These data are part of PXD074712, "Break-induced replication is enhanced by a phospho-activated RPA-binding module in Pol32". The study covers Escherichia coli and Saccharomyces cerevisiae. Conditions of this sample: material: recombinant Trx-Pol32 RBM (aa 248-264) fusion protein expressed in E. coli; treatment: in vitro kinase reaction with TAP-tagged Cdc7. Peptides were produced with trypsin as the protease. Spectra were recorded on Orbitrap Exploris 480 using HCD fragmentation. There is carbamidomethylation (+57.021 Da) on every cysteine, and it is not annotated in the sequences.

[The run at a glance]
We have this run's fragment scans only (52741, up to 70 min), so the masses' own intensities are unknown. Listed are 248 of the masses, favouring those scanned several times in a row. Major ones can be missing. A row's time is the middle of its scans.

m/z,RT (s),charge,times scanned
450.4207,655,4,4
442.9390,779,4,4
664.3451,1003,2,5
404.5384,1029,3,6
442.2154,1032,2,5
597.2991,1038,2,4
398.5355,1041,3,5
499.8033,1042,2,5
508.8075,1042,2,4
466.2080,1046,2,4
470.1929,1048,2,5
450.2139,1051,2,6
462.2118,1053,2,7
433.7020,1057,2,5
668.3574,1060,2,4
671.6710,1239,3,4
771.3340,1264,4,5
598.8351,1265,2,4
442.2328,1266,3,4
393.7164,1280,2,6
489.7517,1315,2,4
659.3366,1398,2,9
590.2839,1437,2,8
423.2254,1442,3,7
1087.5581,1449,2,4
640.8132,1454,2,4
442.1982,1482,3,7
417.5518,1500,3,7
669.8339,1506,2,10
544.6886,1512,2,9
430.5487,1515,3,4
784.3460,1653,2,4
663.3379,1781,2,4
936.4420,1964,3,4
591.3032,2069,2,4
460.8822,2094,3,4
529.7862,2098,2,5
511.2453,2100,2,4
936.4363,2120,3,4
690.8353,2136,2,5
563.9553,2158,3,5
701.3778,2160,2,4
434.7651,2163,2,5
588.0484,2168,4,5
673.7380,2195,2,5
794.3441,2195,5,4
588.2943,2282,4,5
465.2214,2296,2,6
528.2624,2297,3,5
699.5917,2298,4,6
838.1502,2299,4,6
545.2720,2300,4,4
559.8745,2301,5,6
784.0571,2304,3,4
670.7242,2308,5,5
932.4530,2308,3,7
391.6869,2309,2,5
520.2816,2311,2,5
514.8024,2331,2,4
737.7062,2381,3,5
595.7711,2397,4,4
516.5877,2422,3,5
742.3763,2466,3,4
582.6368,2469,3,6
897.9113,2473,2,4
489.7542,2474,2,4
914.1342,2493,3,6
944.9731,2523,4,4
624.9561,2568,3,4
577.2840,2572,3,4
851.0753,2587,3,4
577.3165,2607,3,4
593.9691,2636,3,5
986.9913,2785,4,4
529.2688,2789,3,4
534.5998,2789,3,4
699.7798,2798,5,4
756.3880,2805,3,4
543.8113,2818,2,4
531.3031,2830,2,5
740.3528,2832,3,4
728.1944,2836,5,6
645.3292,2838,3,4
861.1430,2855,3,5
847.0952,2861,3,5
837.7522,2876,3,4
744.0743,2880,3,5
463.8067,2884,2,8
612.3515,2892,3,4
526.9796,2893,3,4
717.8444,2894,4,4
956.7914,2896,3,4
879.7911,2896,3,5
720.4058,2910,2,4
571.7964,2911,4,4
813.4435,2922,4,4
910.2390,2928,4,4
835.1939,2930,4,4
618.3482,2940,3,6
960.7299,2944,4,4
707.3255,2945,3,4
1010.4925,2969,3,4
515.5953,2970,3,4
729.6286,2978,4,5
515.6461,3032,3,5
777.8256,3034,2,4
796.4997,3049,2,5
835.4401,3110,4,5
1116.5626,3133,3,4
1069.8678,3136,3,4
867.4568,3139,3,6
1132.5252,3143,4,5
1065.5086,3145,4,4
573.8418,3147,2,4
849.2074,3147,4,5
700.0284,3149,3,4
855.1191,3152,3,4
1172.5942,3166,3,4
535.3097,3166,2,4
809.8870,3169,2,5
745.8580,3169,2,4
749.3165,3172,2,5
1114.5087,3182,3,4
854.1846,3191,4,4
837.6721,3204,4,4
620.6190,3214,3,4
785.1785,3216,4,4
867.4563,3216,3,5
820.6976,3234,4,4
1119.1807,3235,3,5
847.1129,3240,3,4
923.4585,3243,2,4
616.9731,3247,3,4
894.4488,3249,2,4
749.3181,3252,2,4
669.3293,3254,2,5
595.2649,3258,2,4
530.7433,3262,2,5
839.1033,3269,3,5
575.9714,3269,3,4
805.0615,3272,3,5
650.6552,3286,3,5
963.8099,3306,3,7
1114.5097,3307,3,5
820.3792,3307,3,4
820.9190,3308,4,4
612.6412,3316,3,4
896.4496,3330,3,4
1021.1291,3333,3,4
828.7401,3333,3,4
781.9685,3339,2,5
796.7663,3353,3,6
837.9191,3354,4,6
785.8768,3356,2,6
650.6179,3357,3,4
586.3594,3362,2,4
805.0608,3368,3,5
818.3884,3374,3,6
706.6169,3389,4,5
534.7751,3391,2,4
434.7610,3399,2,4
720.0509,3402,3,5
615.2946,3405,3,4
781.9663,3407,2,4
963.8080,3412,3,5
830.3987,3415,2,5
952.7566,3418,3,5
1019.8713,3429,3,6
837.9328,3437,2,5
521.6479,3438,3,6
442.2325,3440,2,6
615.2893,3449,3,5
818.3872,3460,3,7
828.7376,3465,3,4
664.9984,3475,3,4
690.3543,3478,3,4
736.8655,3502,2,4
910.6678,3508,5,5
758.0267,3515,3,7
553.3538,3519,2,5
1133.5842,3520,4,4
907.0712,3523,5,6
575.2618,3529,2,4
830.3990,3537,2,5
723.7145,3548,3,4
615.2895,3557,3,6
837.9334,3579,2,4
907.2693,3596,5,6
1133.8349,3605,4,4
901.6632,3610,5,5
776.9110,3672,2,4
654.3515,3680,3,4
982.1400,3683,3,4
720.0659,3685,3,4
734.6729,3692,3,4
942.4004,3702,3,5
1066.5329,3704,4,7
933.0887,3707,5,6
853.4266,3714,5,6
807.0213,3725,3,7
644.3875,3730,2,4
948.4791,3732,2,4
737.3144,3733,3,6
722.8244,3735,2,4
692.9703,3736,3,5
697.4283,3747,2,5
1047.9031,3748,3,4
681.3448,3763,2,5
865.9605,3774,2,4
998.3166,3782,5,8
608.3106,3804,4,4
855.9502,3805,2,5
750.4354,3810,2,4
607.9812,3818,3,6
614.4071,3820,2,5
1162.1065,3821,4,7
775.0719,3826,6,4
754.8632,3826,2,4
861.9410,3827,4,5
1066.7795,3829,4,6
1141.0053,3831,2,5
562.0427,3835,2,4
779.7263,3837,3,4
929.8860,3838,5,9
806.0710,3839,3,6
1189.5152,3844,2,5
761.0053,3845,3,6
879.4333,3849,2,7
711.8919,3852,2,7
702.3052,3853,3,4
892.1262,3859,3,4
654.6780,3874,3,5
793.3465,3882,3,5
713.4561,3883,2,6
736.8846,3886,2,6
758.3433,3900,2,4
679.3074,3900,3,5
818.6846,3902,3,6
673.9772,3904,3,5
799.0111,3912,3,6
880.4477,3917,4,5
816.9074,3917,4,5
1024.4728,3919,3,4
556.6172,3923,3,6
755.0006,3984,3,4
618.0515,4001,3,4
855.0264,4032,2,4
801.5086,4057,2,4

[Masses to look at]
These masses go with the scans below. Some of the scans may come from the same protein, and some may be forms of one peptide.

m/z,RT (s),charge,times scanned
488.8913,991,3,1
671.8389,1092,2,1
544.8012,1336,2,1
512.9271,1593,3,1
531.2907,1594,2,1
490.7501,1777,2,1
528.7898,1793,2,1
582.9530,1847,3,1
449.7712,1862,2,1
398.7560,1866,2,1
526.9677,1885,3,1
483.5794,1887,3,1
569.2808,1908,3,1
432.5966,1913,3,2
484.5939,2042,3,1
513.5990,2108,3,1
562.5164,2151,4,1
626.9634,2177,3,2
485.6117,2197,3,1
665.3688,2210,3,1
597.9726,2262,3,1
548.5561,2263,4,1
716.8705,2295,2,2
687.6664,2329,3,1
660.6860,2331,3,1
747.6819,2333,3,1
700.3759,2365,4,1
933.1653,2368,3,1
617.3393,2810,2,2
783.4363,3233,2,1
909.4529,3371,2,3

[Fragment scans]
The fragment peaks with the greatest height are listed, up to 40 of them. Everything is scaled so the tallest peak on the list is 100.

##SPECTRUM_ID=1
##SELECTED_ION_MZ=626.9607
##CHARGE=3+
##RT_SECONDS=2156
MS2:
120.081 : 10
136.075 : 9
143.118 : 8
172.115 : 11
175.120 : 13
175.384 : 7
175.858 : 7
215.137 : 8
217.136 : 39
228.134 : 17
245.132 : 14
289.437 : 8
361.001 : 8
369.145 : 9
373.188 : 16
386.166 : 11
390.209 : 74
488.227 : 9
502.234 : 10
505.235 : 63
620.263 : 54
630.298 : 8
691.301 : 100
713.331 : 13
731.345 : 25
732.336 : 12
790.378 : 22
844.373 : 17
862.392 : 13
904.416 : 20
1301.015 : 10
Leading candidate: MIQEQTMLNVADN(+0.98)SGAR [99%]
Source protein: Large ribosomal subunit protein uL14 (rplN, P0ADY5)
Identified fragments:
175.120	y1
217.136	a2
228.134	internal LN
245.132	b2
373.188	b3
386.166	internal QEQ
390.209	y4
502.234	b4
505.235	y5
620.263	y6
630.298	b5
691.301	y7
713.331	b6-H2O
731.345	b6
790.378	y8
844.373	b7-H2O
862.392	b7
904.416	y9

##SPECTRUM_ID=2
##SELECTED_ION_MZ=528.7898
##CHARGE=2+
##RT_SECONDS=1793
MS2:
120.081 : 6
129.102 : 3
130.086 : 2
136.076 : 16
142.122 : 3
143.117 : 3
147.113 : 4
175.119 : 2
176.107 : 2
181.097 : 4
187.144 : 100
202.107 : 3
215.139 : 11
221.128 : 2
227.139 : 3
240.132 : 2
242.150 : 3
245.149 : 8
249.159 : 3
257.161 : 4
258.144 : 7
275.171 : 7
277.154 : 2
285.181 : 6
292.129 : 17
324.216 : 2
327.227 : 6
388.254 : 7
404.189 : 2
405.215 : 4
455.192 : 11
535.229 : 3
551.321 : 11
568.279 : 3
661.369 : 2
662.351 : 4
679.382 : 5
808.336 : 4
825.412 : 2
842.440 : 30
Leading candidate: TIYQYLQK [99%]
Source protein: Phosphoadenosine 5'-phosphosulfate reductase (cysH, Q8X7U3)
Identified fragments:
129.102	y1-H2O
130.086	y1-NH3
136.076	Imm-Y
147.113	y1
187.144	a2
215.139	b2
242.150	internal LQ
249.159	internal IY-CO
257.161	y2-H2O
258.144	y2-NH3
275.171	y2
277.154	internal IY
292.129	internal YQ
388.254	y3
405.215	internal IYQ
455.192	internal YQY
551.321	y4
568.279	internal IYQY
662.351	y5-NH3
679.382	y5
825.412	y6-NH3
842.440	y6

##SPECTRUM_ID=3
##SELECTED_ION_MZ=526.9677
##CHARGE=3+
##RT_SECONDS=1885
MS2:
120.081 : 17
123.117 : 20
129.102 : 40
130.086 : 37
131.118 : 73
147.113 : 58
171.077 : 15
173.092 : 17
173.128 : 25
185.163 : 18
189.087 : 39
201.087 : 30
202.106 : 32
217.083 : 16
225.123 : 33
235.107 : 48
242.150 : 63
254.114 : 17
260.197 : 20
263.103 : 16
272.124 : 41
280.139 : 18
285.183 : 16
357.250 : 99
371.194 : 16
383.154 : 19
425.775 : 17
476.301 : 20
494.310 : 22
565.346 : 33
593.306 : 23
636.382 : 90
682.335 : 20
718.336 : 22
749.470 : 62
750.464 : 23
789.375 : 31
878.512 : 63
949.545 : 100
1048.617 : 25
Leading candidate: IQTSTVAELAAHPLK [99%]
Source protein: Adenosine deaminase (add, P22333)
Identified fragments:
129.102	y1-H2O
130.086	y1-NH3
147.113	y1
171.077	internal TS-H2O
173.092	internal AE-CO
189.087	internal TS
201.087	internal AE
225.123	b2-NH3
242.150	b2
260.197	y2
280.139	internal AAH
357.250	y3
476.301	y4-H2O
494.310	y4
565.346	y5
636.382	y6
749.470	y7
878.512	y8
949.545	y9
1048.617	y10

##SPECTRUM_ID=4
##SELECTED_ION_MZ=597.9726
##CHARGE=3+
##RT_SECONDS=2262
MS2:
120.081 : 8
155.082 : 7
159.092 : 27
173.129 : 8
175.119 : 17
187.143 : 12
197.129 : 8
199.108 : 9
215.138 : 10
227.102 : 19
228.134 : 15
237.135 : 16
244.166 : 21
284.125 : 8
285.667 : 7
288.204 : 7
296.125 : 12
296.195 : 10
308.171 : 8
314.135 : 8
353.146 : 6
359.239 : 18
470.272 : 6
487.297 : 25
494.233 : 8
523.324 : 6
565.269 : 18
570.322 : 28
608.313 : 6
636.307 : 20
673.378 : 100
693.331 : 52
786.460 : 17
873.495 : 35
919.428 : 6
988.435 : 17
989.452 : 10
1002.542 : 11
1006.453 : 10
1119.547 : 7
Leading candidate: VHAGEAAGPESIWQAIR [90%]
Source protein: Adenosine deaminase (add, P22333)
Identified fragments:
155.082	internal GP
159.092	Imm-W
175.119	y1
199.108	internal PE-CO
227.102	internal PE
237.135	b2
284.125	internal GPE
288.204	y2
296.125	internal PES-H2O
308.171	b3
314.135	internal PES
359.239	y3
470.272	y4-NH3
487.297	y4
494.233	b5
565.269	b6
608.313	a7
636.307	b7
673.378	y5
693.331	b8
786.460	y6
873.495	y7
919.428	b10
988.435	b11-H2O
1002.542	y8
1006.453	b11
1119.547	b12

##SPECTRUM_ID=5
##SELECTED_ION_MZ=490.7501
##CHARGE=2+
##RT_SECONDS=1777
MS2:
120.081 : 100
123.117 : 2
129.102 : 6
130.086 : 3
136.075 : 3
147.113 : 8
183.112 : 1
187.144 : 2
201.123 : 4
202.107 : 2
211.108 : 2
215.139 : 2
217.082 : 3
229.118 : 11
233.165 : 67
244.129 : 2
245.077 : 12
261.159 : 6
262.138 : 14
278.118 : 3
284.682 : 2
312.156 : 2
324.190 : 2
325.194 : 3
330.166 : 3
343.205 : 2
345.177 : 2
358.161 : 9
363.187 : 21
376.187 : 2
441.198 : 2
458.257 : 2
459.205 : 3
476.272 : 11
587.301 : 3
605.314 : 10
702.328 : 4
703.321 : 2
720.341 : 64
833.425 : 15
Leading candidate: FIDELTDK [99%]
Source protein: Phosphoadenosine 5'-phosphosulfate reductase (cysH, Q8X7U3)
Identified fragments:
120.081	Imm-F
129.102	y1-H2O
130.086	y1-NH3
147.113	y1
187.144	internal LT-CO
201.123	internal ID-CO
215.139	internal LT
217.082	internal TD
229.118	internal ID
233.165	a2
244.129	y2-H2O
245.077	internal DE
261.159	b2
262.138	y2
312.156	internal LTD-H2O
330.166	internal LTD
345.177	y3-H2O
358.161	internal IDE
363.187	y3
376.187	b3
458.257	y4-H2O
459.205	internal DELT
476.272	y4
587.301	y5-H2O
605.314	y5
702.328	y6-H2O
720.341	y6
833.425	y7

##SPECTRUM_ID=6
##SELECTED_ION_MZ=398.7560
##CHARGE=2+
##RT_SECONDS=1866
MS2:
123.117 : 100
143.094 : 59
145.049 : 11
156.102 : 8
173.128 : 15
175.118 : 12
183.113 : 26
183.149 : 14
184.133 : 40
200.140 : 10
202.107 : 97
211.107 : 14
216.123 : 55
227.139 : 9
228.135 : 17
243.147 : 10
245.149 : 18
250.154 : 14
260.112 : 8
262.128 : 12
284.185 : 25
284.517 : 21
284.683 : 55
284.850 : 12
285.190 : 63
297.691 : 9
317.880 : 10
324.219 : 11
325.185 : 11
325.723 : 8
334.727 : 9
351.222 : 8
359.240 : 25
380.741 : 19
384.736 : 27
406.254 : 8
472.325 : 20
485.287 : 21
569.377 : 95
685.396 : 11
Leading candidate: LNPLALR [90%]
Source protein: Glucans biosynthesis glucosyltransferase H (mdoH, P62518)
Identified fragments:
175.118	y1
200.140	a2
211.107	b2-NH3
228.135	b2
285.190	y5^2
325.185	b3
359.240	y3
472.325	y4
569.377	y5

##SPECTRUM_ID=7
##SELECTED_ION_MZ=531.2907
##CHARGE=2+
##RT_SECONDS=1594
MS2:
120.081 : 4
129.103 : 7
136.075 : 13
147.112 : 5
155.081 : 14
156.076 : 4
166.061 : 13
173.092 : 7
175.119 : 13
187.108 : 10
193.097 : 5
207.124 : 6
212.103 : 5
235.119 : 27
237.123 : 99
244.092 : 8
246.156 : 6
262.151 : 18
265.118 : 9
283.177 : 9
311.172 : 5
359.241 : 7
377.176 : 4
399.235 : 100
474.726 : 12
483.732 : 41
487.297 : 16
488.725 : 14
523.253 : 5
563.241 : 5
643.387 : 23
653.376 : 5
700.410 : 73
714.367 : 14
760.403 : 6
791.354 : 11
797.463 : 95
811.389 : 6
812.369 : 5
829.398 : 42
Leading candidate: TYPGGVQALR [99%]
Source protein: Uncharacterized ABC transporter ATP-binding protein YadG (yadG, P36879)
Identified fragments:
136.075	Imm-Y
155.081	internal PG
175.119	y1
212.103	internal PGG
237.123	a2
265.118	b2
311.172	internal PGGV
359.241	y3
399.235	y8^2
487.297	y4
643.387	y6
700.410	y7
797.463	y8

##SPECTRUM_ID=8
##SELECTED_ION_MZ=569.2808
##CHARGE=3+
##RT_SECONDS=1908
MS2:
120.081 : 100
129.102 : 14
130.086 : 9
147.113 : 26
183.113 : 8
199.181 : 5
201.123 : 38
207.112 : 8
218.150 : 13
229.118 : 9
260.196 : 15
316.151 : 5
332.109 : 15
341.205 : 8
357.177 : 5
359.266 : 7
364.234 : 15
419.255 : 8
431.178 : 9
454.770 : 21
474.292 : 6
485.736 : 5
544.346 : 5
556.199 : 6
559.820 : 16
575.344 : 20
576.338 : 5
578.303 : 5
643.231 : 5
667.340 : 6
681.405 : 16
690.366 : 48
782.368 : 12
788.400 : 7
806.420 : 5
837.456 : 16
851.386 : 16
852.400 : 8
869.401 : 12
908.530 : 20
Leading candidate: IIHSTDDSFDTDVLK [75%]
Identified fragments:
120.081	Imm-F
129.102	y1-H2O
130.086	y1-NH3
147.113	y1
199.181	a2
260.196	y2
316.151	internal TDV
332.109	internal TDD
359.266	y3
364.234	b3
431.178	internal DTDV
474.292	y4
575.344	y5
667.340	b6
690.366	y6
782.368	b7
851.386	b8-H2O
869.401	b8

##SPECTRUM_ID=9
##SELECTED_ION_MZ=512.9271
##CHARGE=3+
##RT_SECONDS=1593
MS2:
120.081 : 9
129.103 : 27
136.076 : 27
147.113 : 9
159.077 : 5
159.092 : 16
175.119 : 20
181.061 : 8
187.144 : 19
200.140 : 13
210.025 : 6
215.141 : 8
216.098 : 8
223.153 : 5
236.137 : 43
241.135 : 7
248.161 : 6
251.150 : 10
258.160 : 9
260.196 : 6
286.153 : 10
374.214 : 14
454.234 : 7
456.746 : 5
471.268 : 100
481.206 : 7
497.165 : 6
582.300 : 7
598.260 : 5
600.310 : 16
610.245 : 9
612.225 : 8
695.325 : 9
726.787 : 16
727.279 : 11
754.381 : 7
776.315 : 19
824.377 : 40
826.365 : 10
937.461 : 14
Leading candidate: TILHDDELEPAQR [99%]
Source protein: 23S rRNA 5-hydroxycytidine C2501 synthase (rlhA, P76104)
Identified fragments:
175.119	y1
187.144	a2
215.141	b2
223.153	internal LH-CO
236.137	y4^2
251.150	internal LH
286.153	y2-NH3
374.214	y3
454.234	y4-NH3
471.268	y4
481.206	internal LHDD
497.165	internal HDDE
582.300	y5-H2O
600.310	y5
824.377	b7
937.461	b8

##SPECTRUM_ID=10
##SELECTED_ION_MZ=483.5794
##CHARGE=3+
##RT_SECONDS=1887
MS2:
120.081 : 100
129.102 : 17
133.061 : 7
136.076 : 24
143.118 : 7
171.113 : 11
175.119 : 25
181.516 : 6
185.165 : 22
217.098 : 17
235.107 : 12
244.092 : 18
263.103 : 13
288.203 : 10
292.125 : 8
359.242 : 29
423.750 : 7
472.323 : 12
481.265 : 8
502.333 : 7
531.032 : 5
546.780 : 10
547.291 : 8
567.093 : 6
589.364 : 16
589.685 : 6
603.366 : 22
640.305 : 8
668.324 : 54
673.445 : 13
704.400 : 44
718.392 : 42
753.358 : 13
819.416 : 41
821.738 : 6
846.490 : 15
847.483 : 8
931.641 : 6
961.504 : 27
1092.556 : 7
Leading candidate: LGGEMDKDMIAIR [99%]
Source protein: HTH-type transcriptional regulator PgrR (pgrR, P77333)
Identified fragments:
143.118	a2
171.113	b2
175.119	y1
244.092	internal GGE
288.203	y2
359.242	y3
423.750	y7^2
472.323	y4
481.265	y8^2
546.780	y9^2
603.366	y5
668.324	y12^2
718.392	y6
846.490	y7
961.504	y8
1092.556	y9

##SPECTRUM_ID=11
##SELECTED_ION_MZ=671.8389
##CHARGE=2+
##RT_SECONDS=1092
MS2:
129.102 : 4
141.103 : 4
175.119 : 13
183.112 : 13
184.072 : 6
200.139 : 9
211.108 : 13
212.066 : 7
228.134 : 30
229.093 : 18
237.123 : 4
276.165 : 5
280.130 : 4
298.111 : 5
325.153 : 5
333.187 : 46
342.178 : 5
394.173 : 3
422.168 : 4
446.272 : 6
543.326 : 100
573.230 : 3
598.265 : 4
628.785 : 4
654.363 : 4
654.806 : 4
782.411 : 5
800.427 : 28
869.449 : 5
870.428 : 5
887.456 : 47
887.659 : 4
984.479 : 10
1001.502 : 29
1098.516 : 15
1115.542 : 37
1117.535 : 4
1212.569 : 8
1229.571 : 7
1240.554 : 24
Leading candidate: LNNNSEQPIGTR [99%]
Source protein: Large ribosomal subunit protein uL14 (rplN, P0ADY5)
Identified fragments:
175.119	y1
200.139	a2
211.108	b2-NH3
228.134	b2
229.093	internal NN
276.165	y2
325.153	b3-NH3
333.187	y3
342.178	b3
446.272	y4
543.326	y5
654.363	y6-NH3
782.411	y7-H2O
800.427	y7
869.449	y8-H2O
870.428	y8-NH3
887.456	y8
984.479	y9-NH3
1001.502	y9
1098.516	y10-NH3
1115.542	y10
1212.569	y11-NH3
1229.571	y11

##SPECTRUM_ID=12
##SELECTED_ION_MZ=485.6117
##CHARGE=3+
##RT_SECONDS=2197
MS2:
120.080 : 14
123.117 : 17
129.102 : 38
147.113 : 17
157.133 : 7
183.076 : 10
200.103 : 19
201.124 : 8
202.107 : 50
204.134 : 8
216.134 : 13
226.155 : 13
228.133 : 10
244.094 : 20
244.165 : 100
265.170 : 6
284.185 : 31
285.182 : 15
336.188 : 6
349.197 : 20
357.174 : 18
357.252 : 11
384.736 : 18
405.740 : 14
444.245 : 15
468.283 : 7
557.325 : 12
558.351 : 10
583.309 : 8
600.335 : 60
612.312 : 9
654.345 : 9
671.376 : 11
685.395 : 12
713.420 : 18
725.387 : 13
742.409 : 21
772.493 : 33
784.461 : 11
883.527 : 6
Leading candidate: SKLDLNALNELPK [99%]
Source protein: Phosphoadenosine 5'-phosphosulfate reductase (cysH, Q8X7U3)
Identified fragments:
129.102	y1-H2O
147.113	y1
216.134	b2
226.155	y2-H2O
228.133	internal LN
244.094	internal NE
244.165	y2
336.188	b6^2
357.174	internal LNE
357.252	y3
444.245	b4
468.283	y4-H2O
557.325	b5
583.309	y5-NH3
600.335	y5
654.345	b6-NH3
671.376	b6
713.420	y6
725.387	b7-NH3
742.409	b7
784.461	y7

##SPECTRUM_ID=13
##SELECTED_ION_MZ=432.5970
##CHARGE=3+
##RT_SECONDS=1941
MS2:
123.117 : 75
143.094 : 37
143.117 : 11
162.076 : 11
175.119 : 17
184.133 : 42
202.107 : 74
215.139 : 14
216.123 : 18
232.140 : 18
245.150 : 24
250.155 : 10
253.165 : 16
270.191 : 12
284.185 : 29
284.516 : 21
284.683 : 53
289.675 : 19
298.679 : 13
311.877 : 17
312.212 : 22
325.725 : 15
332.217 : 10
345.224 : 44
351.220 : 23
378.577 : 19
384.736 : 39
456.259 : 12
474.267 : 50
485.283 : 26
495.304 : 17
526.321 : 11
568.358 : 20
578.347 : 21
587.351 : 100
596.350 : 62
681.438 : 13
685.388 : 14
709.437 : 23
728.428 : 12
Leading candidate: IRPQTILELGR [99%]
Source protein: Adenosine deaminase (add, P22333)
Identified fragments:
175.119	y1
232.140	y2
253.165	b2-NH3
270.191	b2
289.675	b5-H2O^2
298.679	b5^2
345.224	y3
456.259	y4-H2O
474.267	y4
495.304	b4
568.358	a5
587.351	y5
596.350	b5
681.438	a6
709.437	b6

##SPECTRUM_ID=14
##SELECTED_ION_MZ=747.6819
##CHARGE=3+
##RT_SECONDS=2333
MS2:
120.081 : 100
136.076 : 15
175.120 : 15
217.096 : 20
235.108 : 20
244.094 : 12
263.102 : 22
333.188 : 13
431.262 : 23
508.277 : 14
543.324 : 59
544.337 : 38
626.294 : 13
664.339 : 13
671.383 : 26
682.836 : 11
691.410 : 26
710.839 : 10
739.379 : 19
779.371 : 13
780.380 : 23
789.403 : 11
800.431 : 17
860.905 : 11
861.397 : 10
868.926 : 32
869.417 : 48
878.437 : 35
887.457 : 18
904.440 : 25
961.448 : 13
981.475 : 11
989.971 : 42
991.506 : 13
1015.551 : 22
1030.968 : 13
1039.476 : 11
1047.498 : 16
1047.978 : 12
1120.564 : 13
Leading candidate: unidentified

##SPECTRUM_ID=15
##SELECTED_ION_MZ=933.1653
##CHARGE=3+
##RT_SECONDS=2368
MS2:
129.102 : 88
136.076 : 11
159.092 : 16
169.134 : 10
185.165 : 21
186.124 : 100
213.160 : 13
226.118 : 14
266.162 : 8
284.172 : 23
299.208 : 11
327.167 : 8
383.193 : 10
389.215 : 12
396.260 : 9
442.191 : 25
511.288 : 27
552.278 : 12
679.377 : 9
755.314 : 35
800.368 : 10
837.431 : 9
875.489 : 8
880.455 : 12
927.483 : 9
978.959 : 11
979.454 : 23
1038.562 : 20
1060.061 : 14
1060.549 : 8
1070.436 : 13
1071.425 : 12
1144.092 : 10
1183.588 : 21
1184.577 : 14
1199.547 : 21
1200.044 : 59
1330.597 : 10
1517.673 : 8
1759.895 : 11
Leading candidate: KPVADPAPVYPQTHLSFLANVYNQK [90%]
Source protein: 23S rRNA 5-hydroxycytidine C2501 synthase (rlhA, P76104)
Identified fragments:
129.102	y1-H2O
136.076	Imm-Y
327.167	internal PQT
383.193	y6^2
389.215	y3
396.260	b4
511.288	b5
552.278	y4
679.377	b7
875.489	b9
880.455	y15^2
927.483	precursor-NH3^3
1038.562	b10
1060.061	y18^2
1144.092	y20^2
1183.588	y10
1759.895	y15

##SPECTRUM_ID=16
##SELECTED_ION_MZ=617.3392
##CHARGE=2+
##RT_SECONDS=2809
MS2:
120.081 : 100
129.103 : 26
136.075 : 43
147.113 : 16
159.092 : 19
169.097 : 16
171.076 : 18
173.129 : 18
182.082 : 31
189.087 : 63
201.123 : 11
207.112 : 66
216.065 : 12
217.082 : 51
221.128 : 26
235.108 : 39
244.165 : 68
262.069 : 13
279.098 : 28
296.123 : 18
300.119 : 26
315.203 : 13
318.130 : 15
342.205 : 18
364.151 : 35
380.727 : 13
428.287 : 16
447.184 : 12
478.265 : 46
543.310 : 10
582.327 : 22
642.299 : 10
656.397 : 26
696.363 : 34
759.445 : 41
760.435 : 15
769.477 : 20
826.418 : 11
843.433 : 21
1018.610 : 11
Leading candidate: SETFILDLAPK [99%]
Source protein: Uncharacterized ABC transporter ATP-binding protein YadG (yadG, P36879)
Identified fragments:
120.081	Imm-F
129.103	y1-H2O
147.113	y1
189.087	a2
217.082	b2
244.165	y2
300.119	b3-H2O
315.203	y3
318.130	b3
342.205	internal ILD
428.287	y4
447.184	b4-H2O
543.310	y5
656.397	y6
769.477	y7

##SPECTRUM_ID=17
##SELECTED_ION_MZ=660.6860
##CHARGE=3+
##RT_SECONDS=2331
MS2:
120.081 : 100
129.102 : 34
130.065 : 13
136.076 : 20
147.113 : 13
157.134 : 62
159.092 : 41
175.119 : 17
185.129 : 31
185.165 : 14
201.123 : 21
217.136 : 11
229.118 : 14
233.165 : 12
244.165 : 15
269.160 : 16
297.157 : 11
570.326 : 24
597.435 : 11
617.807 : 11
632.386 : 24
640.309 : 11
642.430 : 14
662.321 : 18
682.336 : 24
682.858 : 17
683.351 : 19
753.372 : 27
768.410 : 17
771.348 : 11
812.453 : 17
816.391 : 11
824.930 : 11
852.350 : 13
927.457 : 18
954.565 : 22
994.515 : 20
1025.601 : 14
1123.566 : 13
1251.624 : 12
Leading candidate: ALFNGLLQEQLAHQNQR [99%]
Source protein: Regulator of RpoS (rssB, P0AEV2)
Identified fragments:
120.081	Imm-F
157.134	a2
175.119	y1
185.129	b2
617.807	y10-NH3^2
682.336	y5
682.858	y11^2
753.372	y6
824.930	y14^2
994.515	y8
1123.566	y9
1251.624	y10

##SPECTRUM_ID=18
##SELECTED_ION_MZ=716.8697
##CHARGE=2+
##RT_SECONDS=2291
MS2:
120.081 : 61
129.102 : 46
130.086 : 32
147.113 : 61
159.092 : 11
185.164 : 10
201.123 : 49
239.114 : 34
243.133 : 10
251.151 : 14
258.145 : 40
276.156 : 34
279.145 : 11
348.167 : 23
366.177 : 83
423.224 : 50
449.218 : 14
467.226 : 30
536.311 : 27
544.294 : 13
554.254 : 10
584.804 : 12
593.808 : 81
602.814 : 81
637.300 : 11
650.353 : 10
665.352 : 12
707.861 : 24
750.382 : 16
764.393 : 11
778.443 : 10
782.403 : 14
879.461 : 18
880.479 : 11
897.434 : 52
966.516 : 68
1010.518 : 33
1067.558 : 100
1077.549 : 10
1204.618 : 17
Leading candidate: DIHTSTLELFEK [99%]
Source protein: Ribosomal RNA large subunit methyltransferase G (rlmG, Q8XAK8)
Identified fragments:
120.081	Imm-F
129.102	y1-H2O
130.086	y1-NH3
147.113	y1
201.123	a2
239.114	internal HT
243.133	internal LE
251.151	internal IH
258.145	y2-H2O
276.156	y2
348.167	b3-H2O
366.177	b3
423.224	y3
449.218	b8^2
467.226	b4
536.311	y4
554.254	b5
593.808	y10-H2O^2
602.814	y10^2
637.300	b6-H2O
650.353	y11-H2O^2
665.352	y5
707.861	precursor-H2O^2
750.382	b7-H2O
778.443	y6
897.434	b8
966.516	y8
1010.518	b9
1067.558	y9
1204.618	y10

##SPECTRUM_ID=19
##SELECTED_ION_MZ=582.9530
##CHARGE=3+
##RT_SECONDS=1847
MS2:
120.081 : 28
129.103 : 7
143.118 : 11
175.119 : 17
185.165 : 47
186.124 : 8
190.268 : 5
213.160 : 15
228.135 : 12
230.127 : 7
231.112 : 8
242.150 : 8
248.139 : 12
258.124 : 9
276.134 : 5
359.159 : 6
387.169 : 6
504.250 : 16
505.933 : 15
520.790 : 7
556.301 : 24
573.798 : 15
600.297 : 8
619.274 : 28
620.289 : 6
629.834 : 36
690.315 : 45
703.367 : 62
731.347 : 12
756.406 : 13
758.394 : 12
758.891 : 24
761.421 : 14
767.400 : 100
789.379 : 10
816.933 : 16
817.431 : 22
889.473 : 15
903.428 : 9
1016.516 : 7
Leading candidate: IQEQTMLNVADNSGAR [99%]
Source protein: Large ribosomal subunit protein uL14 (rplN, P0ADY5)
Identified fragments:
175.119	y1
242.150	b2
504.250	y5
600.297	b5
619.274	y6
690.315	y7
731.347	b6
789.379	y8
903.428	y9
1016.516	y10

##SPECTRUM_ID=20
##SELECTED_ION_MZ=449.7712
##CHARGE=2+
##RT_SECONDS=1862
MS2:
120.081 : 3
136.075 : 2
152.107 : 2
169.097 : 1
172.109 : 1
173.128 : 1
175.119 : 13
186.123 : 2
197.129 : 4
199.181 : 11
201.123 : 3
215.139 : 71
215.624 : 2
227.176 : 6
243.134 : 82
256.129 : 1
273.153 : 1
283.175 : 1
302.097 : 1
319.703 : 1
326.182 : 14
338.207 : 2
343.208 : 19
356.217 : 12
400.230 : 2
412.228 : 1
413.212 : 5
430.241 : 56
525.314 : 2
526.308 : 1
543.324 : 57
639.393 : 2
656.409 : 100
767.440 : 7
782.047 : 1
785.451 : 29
Leading candidate: LELLSPAR [99%]
Source protein: 23S rRNA 5-hydroxycytidine C2501 synthase (rlhA, P76104)
Identified fragments:
169.097	internal PA
173.128	internal LS-CO
175.119	y1
199.181	internal LL-CO
201.123	internal LS
215.139	a2
215.624	y4^2
227.176	internal LL
243.134	b2
256.129	internal SPA
319.703	y6-H2O^2
326.182	y3-NH3
338.207	b3-H2O
343.208	y3
356.217	b3
412.228	y4-H2O
413.212	y4-NH3
430.241	y4
525.314	y5-H2O
543.324	y5
656.409	y6
767.440	y7-H2O
785.451	y7

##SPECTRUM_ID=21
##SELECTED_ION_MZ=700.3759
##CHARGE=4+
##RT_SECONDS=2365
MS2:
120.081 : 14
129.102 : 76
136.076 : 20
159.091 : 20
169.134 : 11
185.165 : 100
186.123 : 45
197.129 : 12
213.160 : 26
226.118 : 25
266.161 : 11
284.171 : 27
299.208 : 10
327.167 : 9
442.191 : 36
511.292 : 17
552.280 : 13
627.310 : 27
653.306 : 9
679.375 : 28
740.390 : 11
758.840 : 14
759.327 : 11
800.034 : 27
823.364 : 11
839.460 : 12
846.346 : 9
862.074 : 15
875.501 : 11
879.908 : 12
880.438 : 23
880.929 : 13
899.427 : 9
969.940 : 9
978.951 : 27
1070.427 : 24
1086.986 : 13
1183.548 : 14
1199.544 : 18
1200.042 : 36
Leading candidate: KPVADPAPVYPQTHLSFLANVYNQK at M+1 [60%]
Source protein: 23S rRNA 5-hydroxycytidine C2501 synthase (rlhA, P76104), if the peptide is right
Identified fragments:
120.081	Imm-F
129.102	y1-H2O
136.076	Imm-Y
511.292	b5
552.280	y4
679.375	b7
875.501	b9

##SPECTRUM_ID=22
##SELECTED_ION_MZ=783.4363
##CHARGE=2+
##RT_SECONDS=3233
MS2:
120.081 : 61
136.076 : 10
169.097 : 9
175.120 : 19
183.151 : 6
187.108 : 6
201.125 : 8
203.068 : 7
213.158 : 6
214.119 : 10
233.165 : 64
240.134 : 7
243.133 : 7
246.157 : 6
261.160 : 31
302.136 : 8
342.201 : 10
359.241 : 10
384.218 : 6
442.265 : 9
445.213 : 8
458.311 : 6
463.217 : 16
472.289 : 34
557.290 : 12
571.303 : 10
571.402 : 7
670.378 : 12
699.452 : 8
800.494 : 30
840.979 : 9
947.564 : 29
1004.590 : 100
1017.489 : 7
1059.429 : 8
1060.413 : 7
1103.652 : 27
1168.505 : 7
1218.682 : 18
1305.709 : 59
Leading candidate: FLSDVGFTQIVLAR [99%]
Source protein: 23S rRNA 5-hydroxycytidine C2501 synthase (rlhA, P76104)
Identified fragments:
120.081	Imm-F
175.120	y1
201.125	internal LS
203.068	internal SD
213.158	internal IV
233.165	a2
246.157	y2
261.160	b2
302.136	internal SDV
359.241	y3
442.265	internal TQIV
445.213	b4-H2O
458.311	y4
463.217	b4
571.402	y5
699.452	y6
800.494	y7
947.564	y8
1004.590	y9
1103.652	y10
1218.682	y11
1305.709	y12

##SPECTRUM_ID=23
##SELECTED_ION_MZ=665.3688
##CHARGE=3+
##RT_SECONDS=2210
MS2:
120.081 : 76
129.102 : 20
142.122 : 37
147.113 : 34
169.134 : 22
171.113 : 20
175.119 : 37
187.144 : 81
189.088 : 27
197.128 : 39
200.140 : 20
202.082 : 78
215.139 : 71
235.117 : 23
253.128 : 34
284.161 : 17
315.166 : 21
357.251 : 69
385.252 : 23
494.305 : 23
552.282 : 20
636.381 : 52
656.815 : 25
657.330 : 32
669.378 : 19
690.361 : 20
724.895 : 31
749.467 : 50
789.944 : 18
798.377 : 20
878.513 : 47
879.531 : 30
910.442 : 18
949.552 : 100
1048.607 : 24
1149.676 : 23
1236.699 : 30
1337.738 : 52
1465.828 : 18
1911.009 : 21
Relative to scan 3, this peptide measures about 415.20 Da heavier. The peaks in common include that scan's y1, y3, y4, y6, y7, y8, y9 and y10.
Leading candidate: LTSNIQTSTVAELAAHPLK [99%]
Source protein: Adenosine deaminase (add, P22333)
Identified fragments:
129.102	y1-H2O
147.113	y1
171.113	internal VA
187.144	a2
189.088	internal TS
197.128	b2-H2O
202.082	internal SN
215.139	b2
235.117	internal HP
284.161	b3-H2O
315.166	internal SNI
357.251	y3
494.305	y4
636.381	y6
669.378	y13^2
724.895	y14-NH3^2
749.467	y7
789.944	y15^2
878.513	y8
949.552	y9
1048.607	y10
1149.676	y11
1236.699	y12
1337.738	y13
1465.828	y14

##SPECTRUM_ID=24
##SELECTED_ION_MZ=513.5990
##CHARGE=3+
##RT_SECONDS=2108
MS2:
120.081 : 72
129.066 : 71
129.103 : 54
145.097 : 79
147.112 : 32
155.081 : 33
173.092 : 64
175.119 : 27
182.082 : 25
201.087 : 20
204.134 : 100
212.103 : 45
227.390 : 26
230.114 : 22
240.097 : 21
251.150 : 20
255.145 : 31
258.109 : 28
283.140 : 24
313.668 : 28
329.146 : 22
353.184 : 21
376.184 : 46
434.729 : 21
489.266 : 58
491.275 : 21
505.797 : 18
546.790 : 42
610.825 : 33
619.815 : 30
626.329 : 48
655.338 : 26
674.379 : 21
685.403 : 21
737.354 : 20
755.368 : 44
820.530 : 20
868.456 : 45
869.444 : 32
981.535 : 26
Leading candidate: GATAEQLLEHLGN(+0.98)GK [98%]
Source protein: Dihydrofolate synthase/folylpolyglutamate synthase (folC, P08192)
Identified fragments:
129.066	b2
129.103	y1-H2O
145.097	internal AT-CO
147.112	y1
155.081	internal AT-H2O
173.092	internal AT
201.087	internal AE
204.134	y2
212.103	b3-H2O
230.114	b3
240.097	internal EQ-H2O
251.150	internal HL
258.109	internal EQ
283.140	b4-H2O
313.668	y6^2
329.146	internal AEQ
376.184	y4
434.729	y8^2
489.266	y5
491.275	y9^2
546.790	y10-NH3^2
610.825	b12^2
619.815	y11^2
626.329	y6
655.338	y12^2
737.354	y7-H2O
755.368	y7
868.456	y8
981.535	y9

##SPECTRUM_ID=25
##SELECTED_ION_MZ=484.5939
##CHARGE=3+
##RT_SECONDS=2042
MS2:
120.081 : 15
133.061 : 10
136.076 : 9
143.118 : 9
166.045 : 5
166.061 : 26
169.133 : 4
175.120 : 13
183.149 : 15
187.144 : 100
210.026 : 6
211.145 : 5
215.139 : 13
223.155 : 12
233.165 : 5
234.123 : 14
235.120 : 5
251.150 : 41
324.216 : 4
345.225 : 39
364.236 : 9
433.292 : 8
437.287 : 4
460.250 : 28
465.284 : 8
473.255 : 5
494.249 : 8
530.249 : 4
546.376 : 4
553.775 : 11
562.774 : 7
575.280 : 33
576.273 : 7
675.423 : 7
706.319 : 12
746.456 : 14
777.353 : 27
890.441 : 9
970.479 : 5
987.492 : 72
Leading candidate: TLIHPIAMDDGLR [99%]
Source protein: Elongation factor Tu (tufA, P0A6N3)
Identified fragments:
175.120	y1
183.149	internal PI-CO
187.144	a2
211.145	internal PI
215.139	b2
223.155	internal IH-CO
235.120	internal HP
251.150	internal IH
345.225	y3
364.236	internal LIH
437.287	a4
460.250	y4
465.284	b4
494.249	y9^2
553.775	y10-H2O^2
562.774	y10^2
575.280	y5
675.423	b6
706.319	y6
746.456	b7
777.353	y7
890.441	y8
970.479	y9-NH3
987.492	y9

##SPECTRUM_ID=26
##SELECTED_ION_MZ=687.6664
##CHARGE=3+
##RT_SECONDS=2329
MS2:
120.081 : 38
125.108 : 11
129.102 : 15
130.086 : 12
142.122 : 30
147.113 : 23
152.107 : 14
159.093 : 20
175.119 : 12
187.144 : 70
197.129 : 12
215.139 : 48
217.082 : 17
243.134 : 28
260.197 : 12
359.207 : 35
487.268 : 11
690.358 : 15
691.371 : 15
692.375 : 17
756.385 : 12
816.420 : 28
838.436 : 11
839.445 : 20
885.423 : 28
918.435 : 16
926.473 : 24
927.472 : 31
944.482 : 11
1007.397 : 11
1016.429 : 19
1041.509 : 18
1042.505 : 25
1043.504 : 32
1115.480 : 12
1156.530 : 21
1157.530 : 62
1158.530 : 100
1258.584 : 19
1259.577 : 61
Leading candidate: HPQFFVEMTQESLQPSR [90%]
Source protein: Undecaprenyl phosphate-alpha-4-amino-4-deoxy-L-arabinose arabinosyl transferase (arnT, Q8XDZ1)
Identified fragments:
120.081	Imm-F
175.119	y1
359.207	y3
487.268	y4
756.385	b6
816.420	y7
885.423	b7
926.473	y8-H2O
944.482	y8

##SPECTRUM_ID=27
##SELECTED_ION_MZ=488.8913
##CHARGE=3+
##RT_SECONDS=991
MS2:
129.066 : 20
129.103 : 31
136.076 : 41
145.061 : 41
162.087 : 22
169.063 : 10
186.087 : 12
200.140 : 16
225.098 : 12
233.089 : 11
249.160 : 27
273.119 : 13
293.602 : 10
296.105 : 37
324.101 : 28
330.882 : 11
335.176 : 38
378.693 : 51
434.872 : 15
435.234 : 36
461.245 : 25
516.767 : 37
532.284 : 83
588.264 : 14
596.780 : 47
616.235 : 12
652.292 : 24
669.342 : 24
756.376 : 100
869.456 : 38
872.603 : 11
Leading candidate: SGQCYISHAQTGR [99%]
Source protein: 23S rRNA 5-hydroxycytidine C2501 synthase (rlhA, P76104)
Identified fragments:
136.076	Imm-Y
145.061	b2
186.087	internal GQ
225.098	internal SH
273.119	b3
296.105	internal CY-CO
324.101	internal CY
335.176	y6^2
378.693	y7^2
435.234	y8^2
461.245	y4
516.767	y9^2
532.284	y5
588.264	y10-NH3^2
596.780	y10^2
652.292	y11-NH3^2
669.342	y6
756.376	y7
869.456	y8

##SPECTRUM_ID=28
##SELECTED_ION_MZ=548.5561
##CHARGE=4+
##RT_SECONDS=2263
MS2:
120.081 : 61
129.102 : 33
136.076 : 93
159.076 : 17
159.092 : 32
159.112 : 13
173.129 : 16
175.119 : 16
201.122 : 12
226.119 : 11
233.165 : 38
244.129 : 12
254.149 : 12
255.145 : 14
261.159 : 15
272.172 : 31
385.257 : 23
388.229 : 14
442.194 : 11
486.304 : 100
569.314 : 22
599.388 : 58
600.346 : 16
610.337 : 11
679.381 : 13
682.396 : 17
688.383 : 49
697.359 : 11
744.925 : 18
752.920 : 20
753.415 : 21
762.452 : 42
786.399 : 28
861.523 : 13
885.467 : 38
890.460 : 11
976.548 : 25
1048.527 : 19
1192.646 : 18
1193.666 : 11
Leading candidate: LFAAGNLPSKPVWLEQVHGK [60%]
Source protein: Purine nucleoside phosphorylase (yfiH, A0A9Q6ZMS5), if the peptide is right
Identified fragments:
120.081	Imm-F
129.102	y1-H2O
159.092	Imm-W
233.165	a2
261.159	b2
697.359	y6
752.920	y13^2
753.415	y13^2 13C
1192.646	y10

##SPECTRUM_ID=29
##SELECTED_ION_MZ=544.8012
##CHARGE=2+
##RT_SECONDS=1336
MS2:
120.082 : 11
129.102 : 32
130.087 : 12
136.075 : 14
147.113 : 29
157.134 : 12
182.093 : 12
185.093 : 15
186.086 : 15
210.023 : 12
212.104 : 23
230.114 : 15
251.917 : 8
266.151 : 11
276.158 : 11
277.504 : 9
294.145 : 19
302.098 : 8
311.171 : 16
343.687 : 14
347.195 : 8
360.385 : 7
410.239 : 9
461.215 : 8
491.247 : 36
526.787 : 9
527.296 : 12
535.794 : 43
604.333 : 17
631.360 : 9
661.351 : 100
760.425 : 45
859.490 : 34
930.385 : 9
Leading candidate: QTVVGIGSAEK [99%]
Source protein: Crossover junction endodeoxyribonuclease RuvC (ruvC, P0A816)
Identified fragments:
129.102	y1-H2O
130.087	y1-NH3
147.113	y1
212.104	b2-H2O
230.114	b2
276.158	y2
311.171	b3-H2O
347.195	y3
410.239	b4-H2O
491.247	y5
535.794	precursor-H2O^2
604.333	y6
661.351	y7
760.425	y8
859.490	y9

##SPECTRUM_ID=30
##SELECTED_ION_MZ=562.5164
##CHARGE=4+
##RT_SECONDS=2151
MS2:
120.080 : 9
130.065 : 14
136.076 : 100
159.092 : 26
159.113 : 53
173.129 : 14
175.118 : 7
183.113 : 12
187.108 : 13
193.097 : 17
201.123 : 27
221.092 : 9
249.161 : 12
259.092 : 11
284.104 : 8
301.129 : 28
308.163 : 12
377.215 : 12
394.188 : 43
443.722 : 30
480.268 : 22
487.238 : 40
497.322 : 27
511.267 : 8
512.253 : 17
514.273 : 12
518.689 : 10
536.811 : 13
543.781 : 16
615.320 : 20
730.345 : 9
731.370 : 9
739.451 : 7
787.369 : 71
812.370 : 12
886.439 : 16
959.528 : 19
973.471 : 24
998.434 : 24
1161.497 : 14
Leading candidate: YHPLWDEGYLSVGDTHTTR [99%]
Source protein: Phosphoadenosine 5'-phosphosulfate reductase (cysH, Q8X7U3)
Identified fragments:
136.076	Imm-Y
159.092	Imm-W
159.113	internal SV-CO
173.129	internal LS-CO
175.118	y1
183.113	internal LS-H2O
187.108	internal SV
193.097	internal GY-CO
201.123	internal LS
221.092	internal GY
301.129	b2
308.163	y5^2
377.215	y3
394.188	y7^2
443.722	y8^2
487.238	y9^2
511.267	b4
512.253	internal PLWD
514.273	y4
543.781	y10^2
615.320	y5
730.345	y6
787.369	y7
812.370	b6
886.439	y8
973.471	y9
998.434	b8
1161.497	b9

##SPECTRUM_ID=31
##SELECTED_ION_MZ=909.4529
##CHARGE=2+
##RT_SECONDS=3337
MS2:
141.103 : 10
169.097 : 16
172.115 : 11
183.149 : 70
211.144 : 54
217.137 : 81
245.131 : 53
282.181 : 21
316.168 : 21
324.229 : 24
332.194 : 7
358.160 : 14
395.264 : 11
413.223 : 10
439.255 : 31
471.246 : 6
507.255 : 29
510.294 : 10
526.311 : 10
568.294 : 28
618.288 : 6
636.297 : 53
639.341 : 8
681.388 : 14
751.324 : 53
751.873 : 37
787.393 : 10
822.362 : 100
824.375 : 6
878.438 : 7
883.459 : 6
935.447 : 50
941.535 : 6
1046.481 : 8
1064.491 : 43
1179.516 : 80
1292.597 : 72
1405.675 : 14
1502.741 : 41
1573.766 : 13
Leading candidate: unknown

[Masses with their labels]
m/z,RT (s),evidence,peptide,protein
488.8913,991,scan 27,SGQCYISHAQTGR,rlhA
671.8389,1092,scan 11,LNNNSEQPIGTR,rplN
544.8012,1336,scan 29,QTVVGIGSAEK,ruvC
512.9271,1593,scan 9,TILHDDELEPAQR,rlhA
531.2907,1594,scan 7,TYPGGVQALR,yadG
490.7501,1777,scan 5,FIDELTDK,cysH
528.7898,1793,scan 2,TIYQYLQK,cysH
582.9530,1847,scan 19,IQEQTMLNVADNSGAR,rplN
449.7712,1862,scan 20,LELLSPAR,rlhA
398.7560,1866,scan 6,LNPLALR,mdoH
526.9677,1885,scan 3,IQTSTVAELAAHPLK,add
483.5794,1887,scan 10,LGGEMDKDMIAIR,pgrR
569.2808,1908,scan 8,IIHSTDDSFDTDVLK (uncertain),-
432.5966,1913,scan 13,IRPQTILELGR,add
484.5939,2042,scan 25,TLIHPIAMDDGLR,tufA
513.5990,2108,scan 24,GATAEQLLEHLGN(+0.98)GK,folC
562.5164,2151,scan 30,YHPLWDEGYLSVGDTHTTR,cysH
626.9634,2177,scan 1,MIQEQTMLNVADN(+0.98)SGAR,rplN
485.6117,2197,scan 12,SKLDLNALNELPK,cysH
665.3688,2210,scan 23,LTSNIQTSTVAELAAHPLK,add
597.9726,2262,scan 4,VHAGEAAGPESIWQAIR,add
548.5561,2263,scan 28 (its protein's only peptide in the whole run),LFAAGNLPSKPVWLEQVHGK (uncertain),"yfiH, if the peptide is right (rests on one peptide)"
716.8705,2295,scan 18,DIHTSTLELFEK,rlmG
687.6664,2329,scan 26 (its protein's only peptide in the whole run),HPQFFVEMTQESLQPSR,arnT (rests on one peptide)
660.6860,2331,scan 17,ALFNGLLQEQLAHQNQR,rssB
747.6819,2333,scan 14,unlabelled,-
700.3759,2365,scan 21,KPVADPAPVYPQTHLSFLANVYNQK at M+1 (uncertain),"rlhA, if the peptide is right"
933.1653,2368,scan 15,KPVADPAPVYPQTHLSFLANVYNQK,rlhA
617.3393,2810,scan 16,SETFILDLAPK,yadG
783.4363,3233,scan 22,FLSDVGFTQIVLAR,rlhA
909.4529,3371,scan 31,unlabelled,-

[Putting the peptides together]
- Scans 1, 11 and 19: 3 peptides of Large ribosomal subunit protein uL14 (rplN, P0ADY5). These scans cover residues 1-17 and 87-98 of its 123 residues.
- Scans 2, 5, 12 and 30: 4 peptides of Phosphoadenosine 5'-phosphosulfate reductase (cysH, Q8X7U3). These scans cover residues 2-14, 89-96, 189-196 and 201-219 of its 244 residues.
- Scans 3, 4, 13 and 23: 4 peptides of Adenosine deaminase (add, P22333). These scans cover residues 19-29, 196-212 and 246-264 of its 333 residues.
- Scans 7 and 16: 2 peptides of Uncharacterized ABC transporter ATP-binding protein YadG (yadG, P36879). These scans cover residues 13-22 and 229-239 of its 308 residues.
- Scans 9, 15, 20, 22 and 27: 5 peptides of 23S rRNA 5-hydroxycytidine C2501 synthase (rlhA, P76104). These scans cover residues 8-15, 71-83, 129-142, 173-185 and 514-538 of its 653 residues. Scan 21 may belong here too.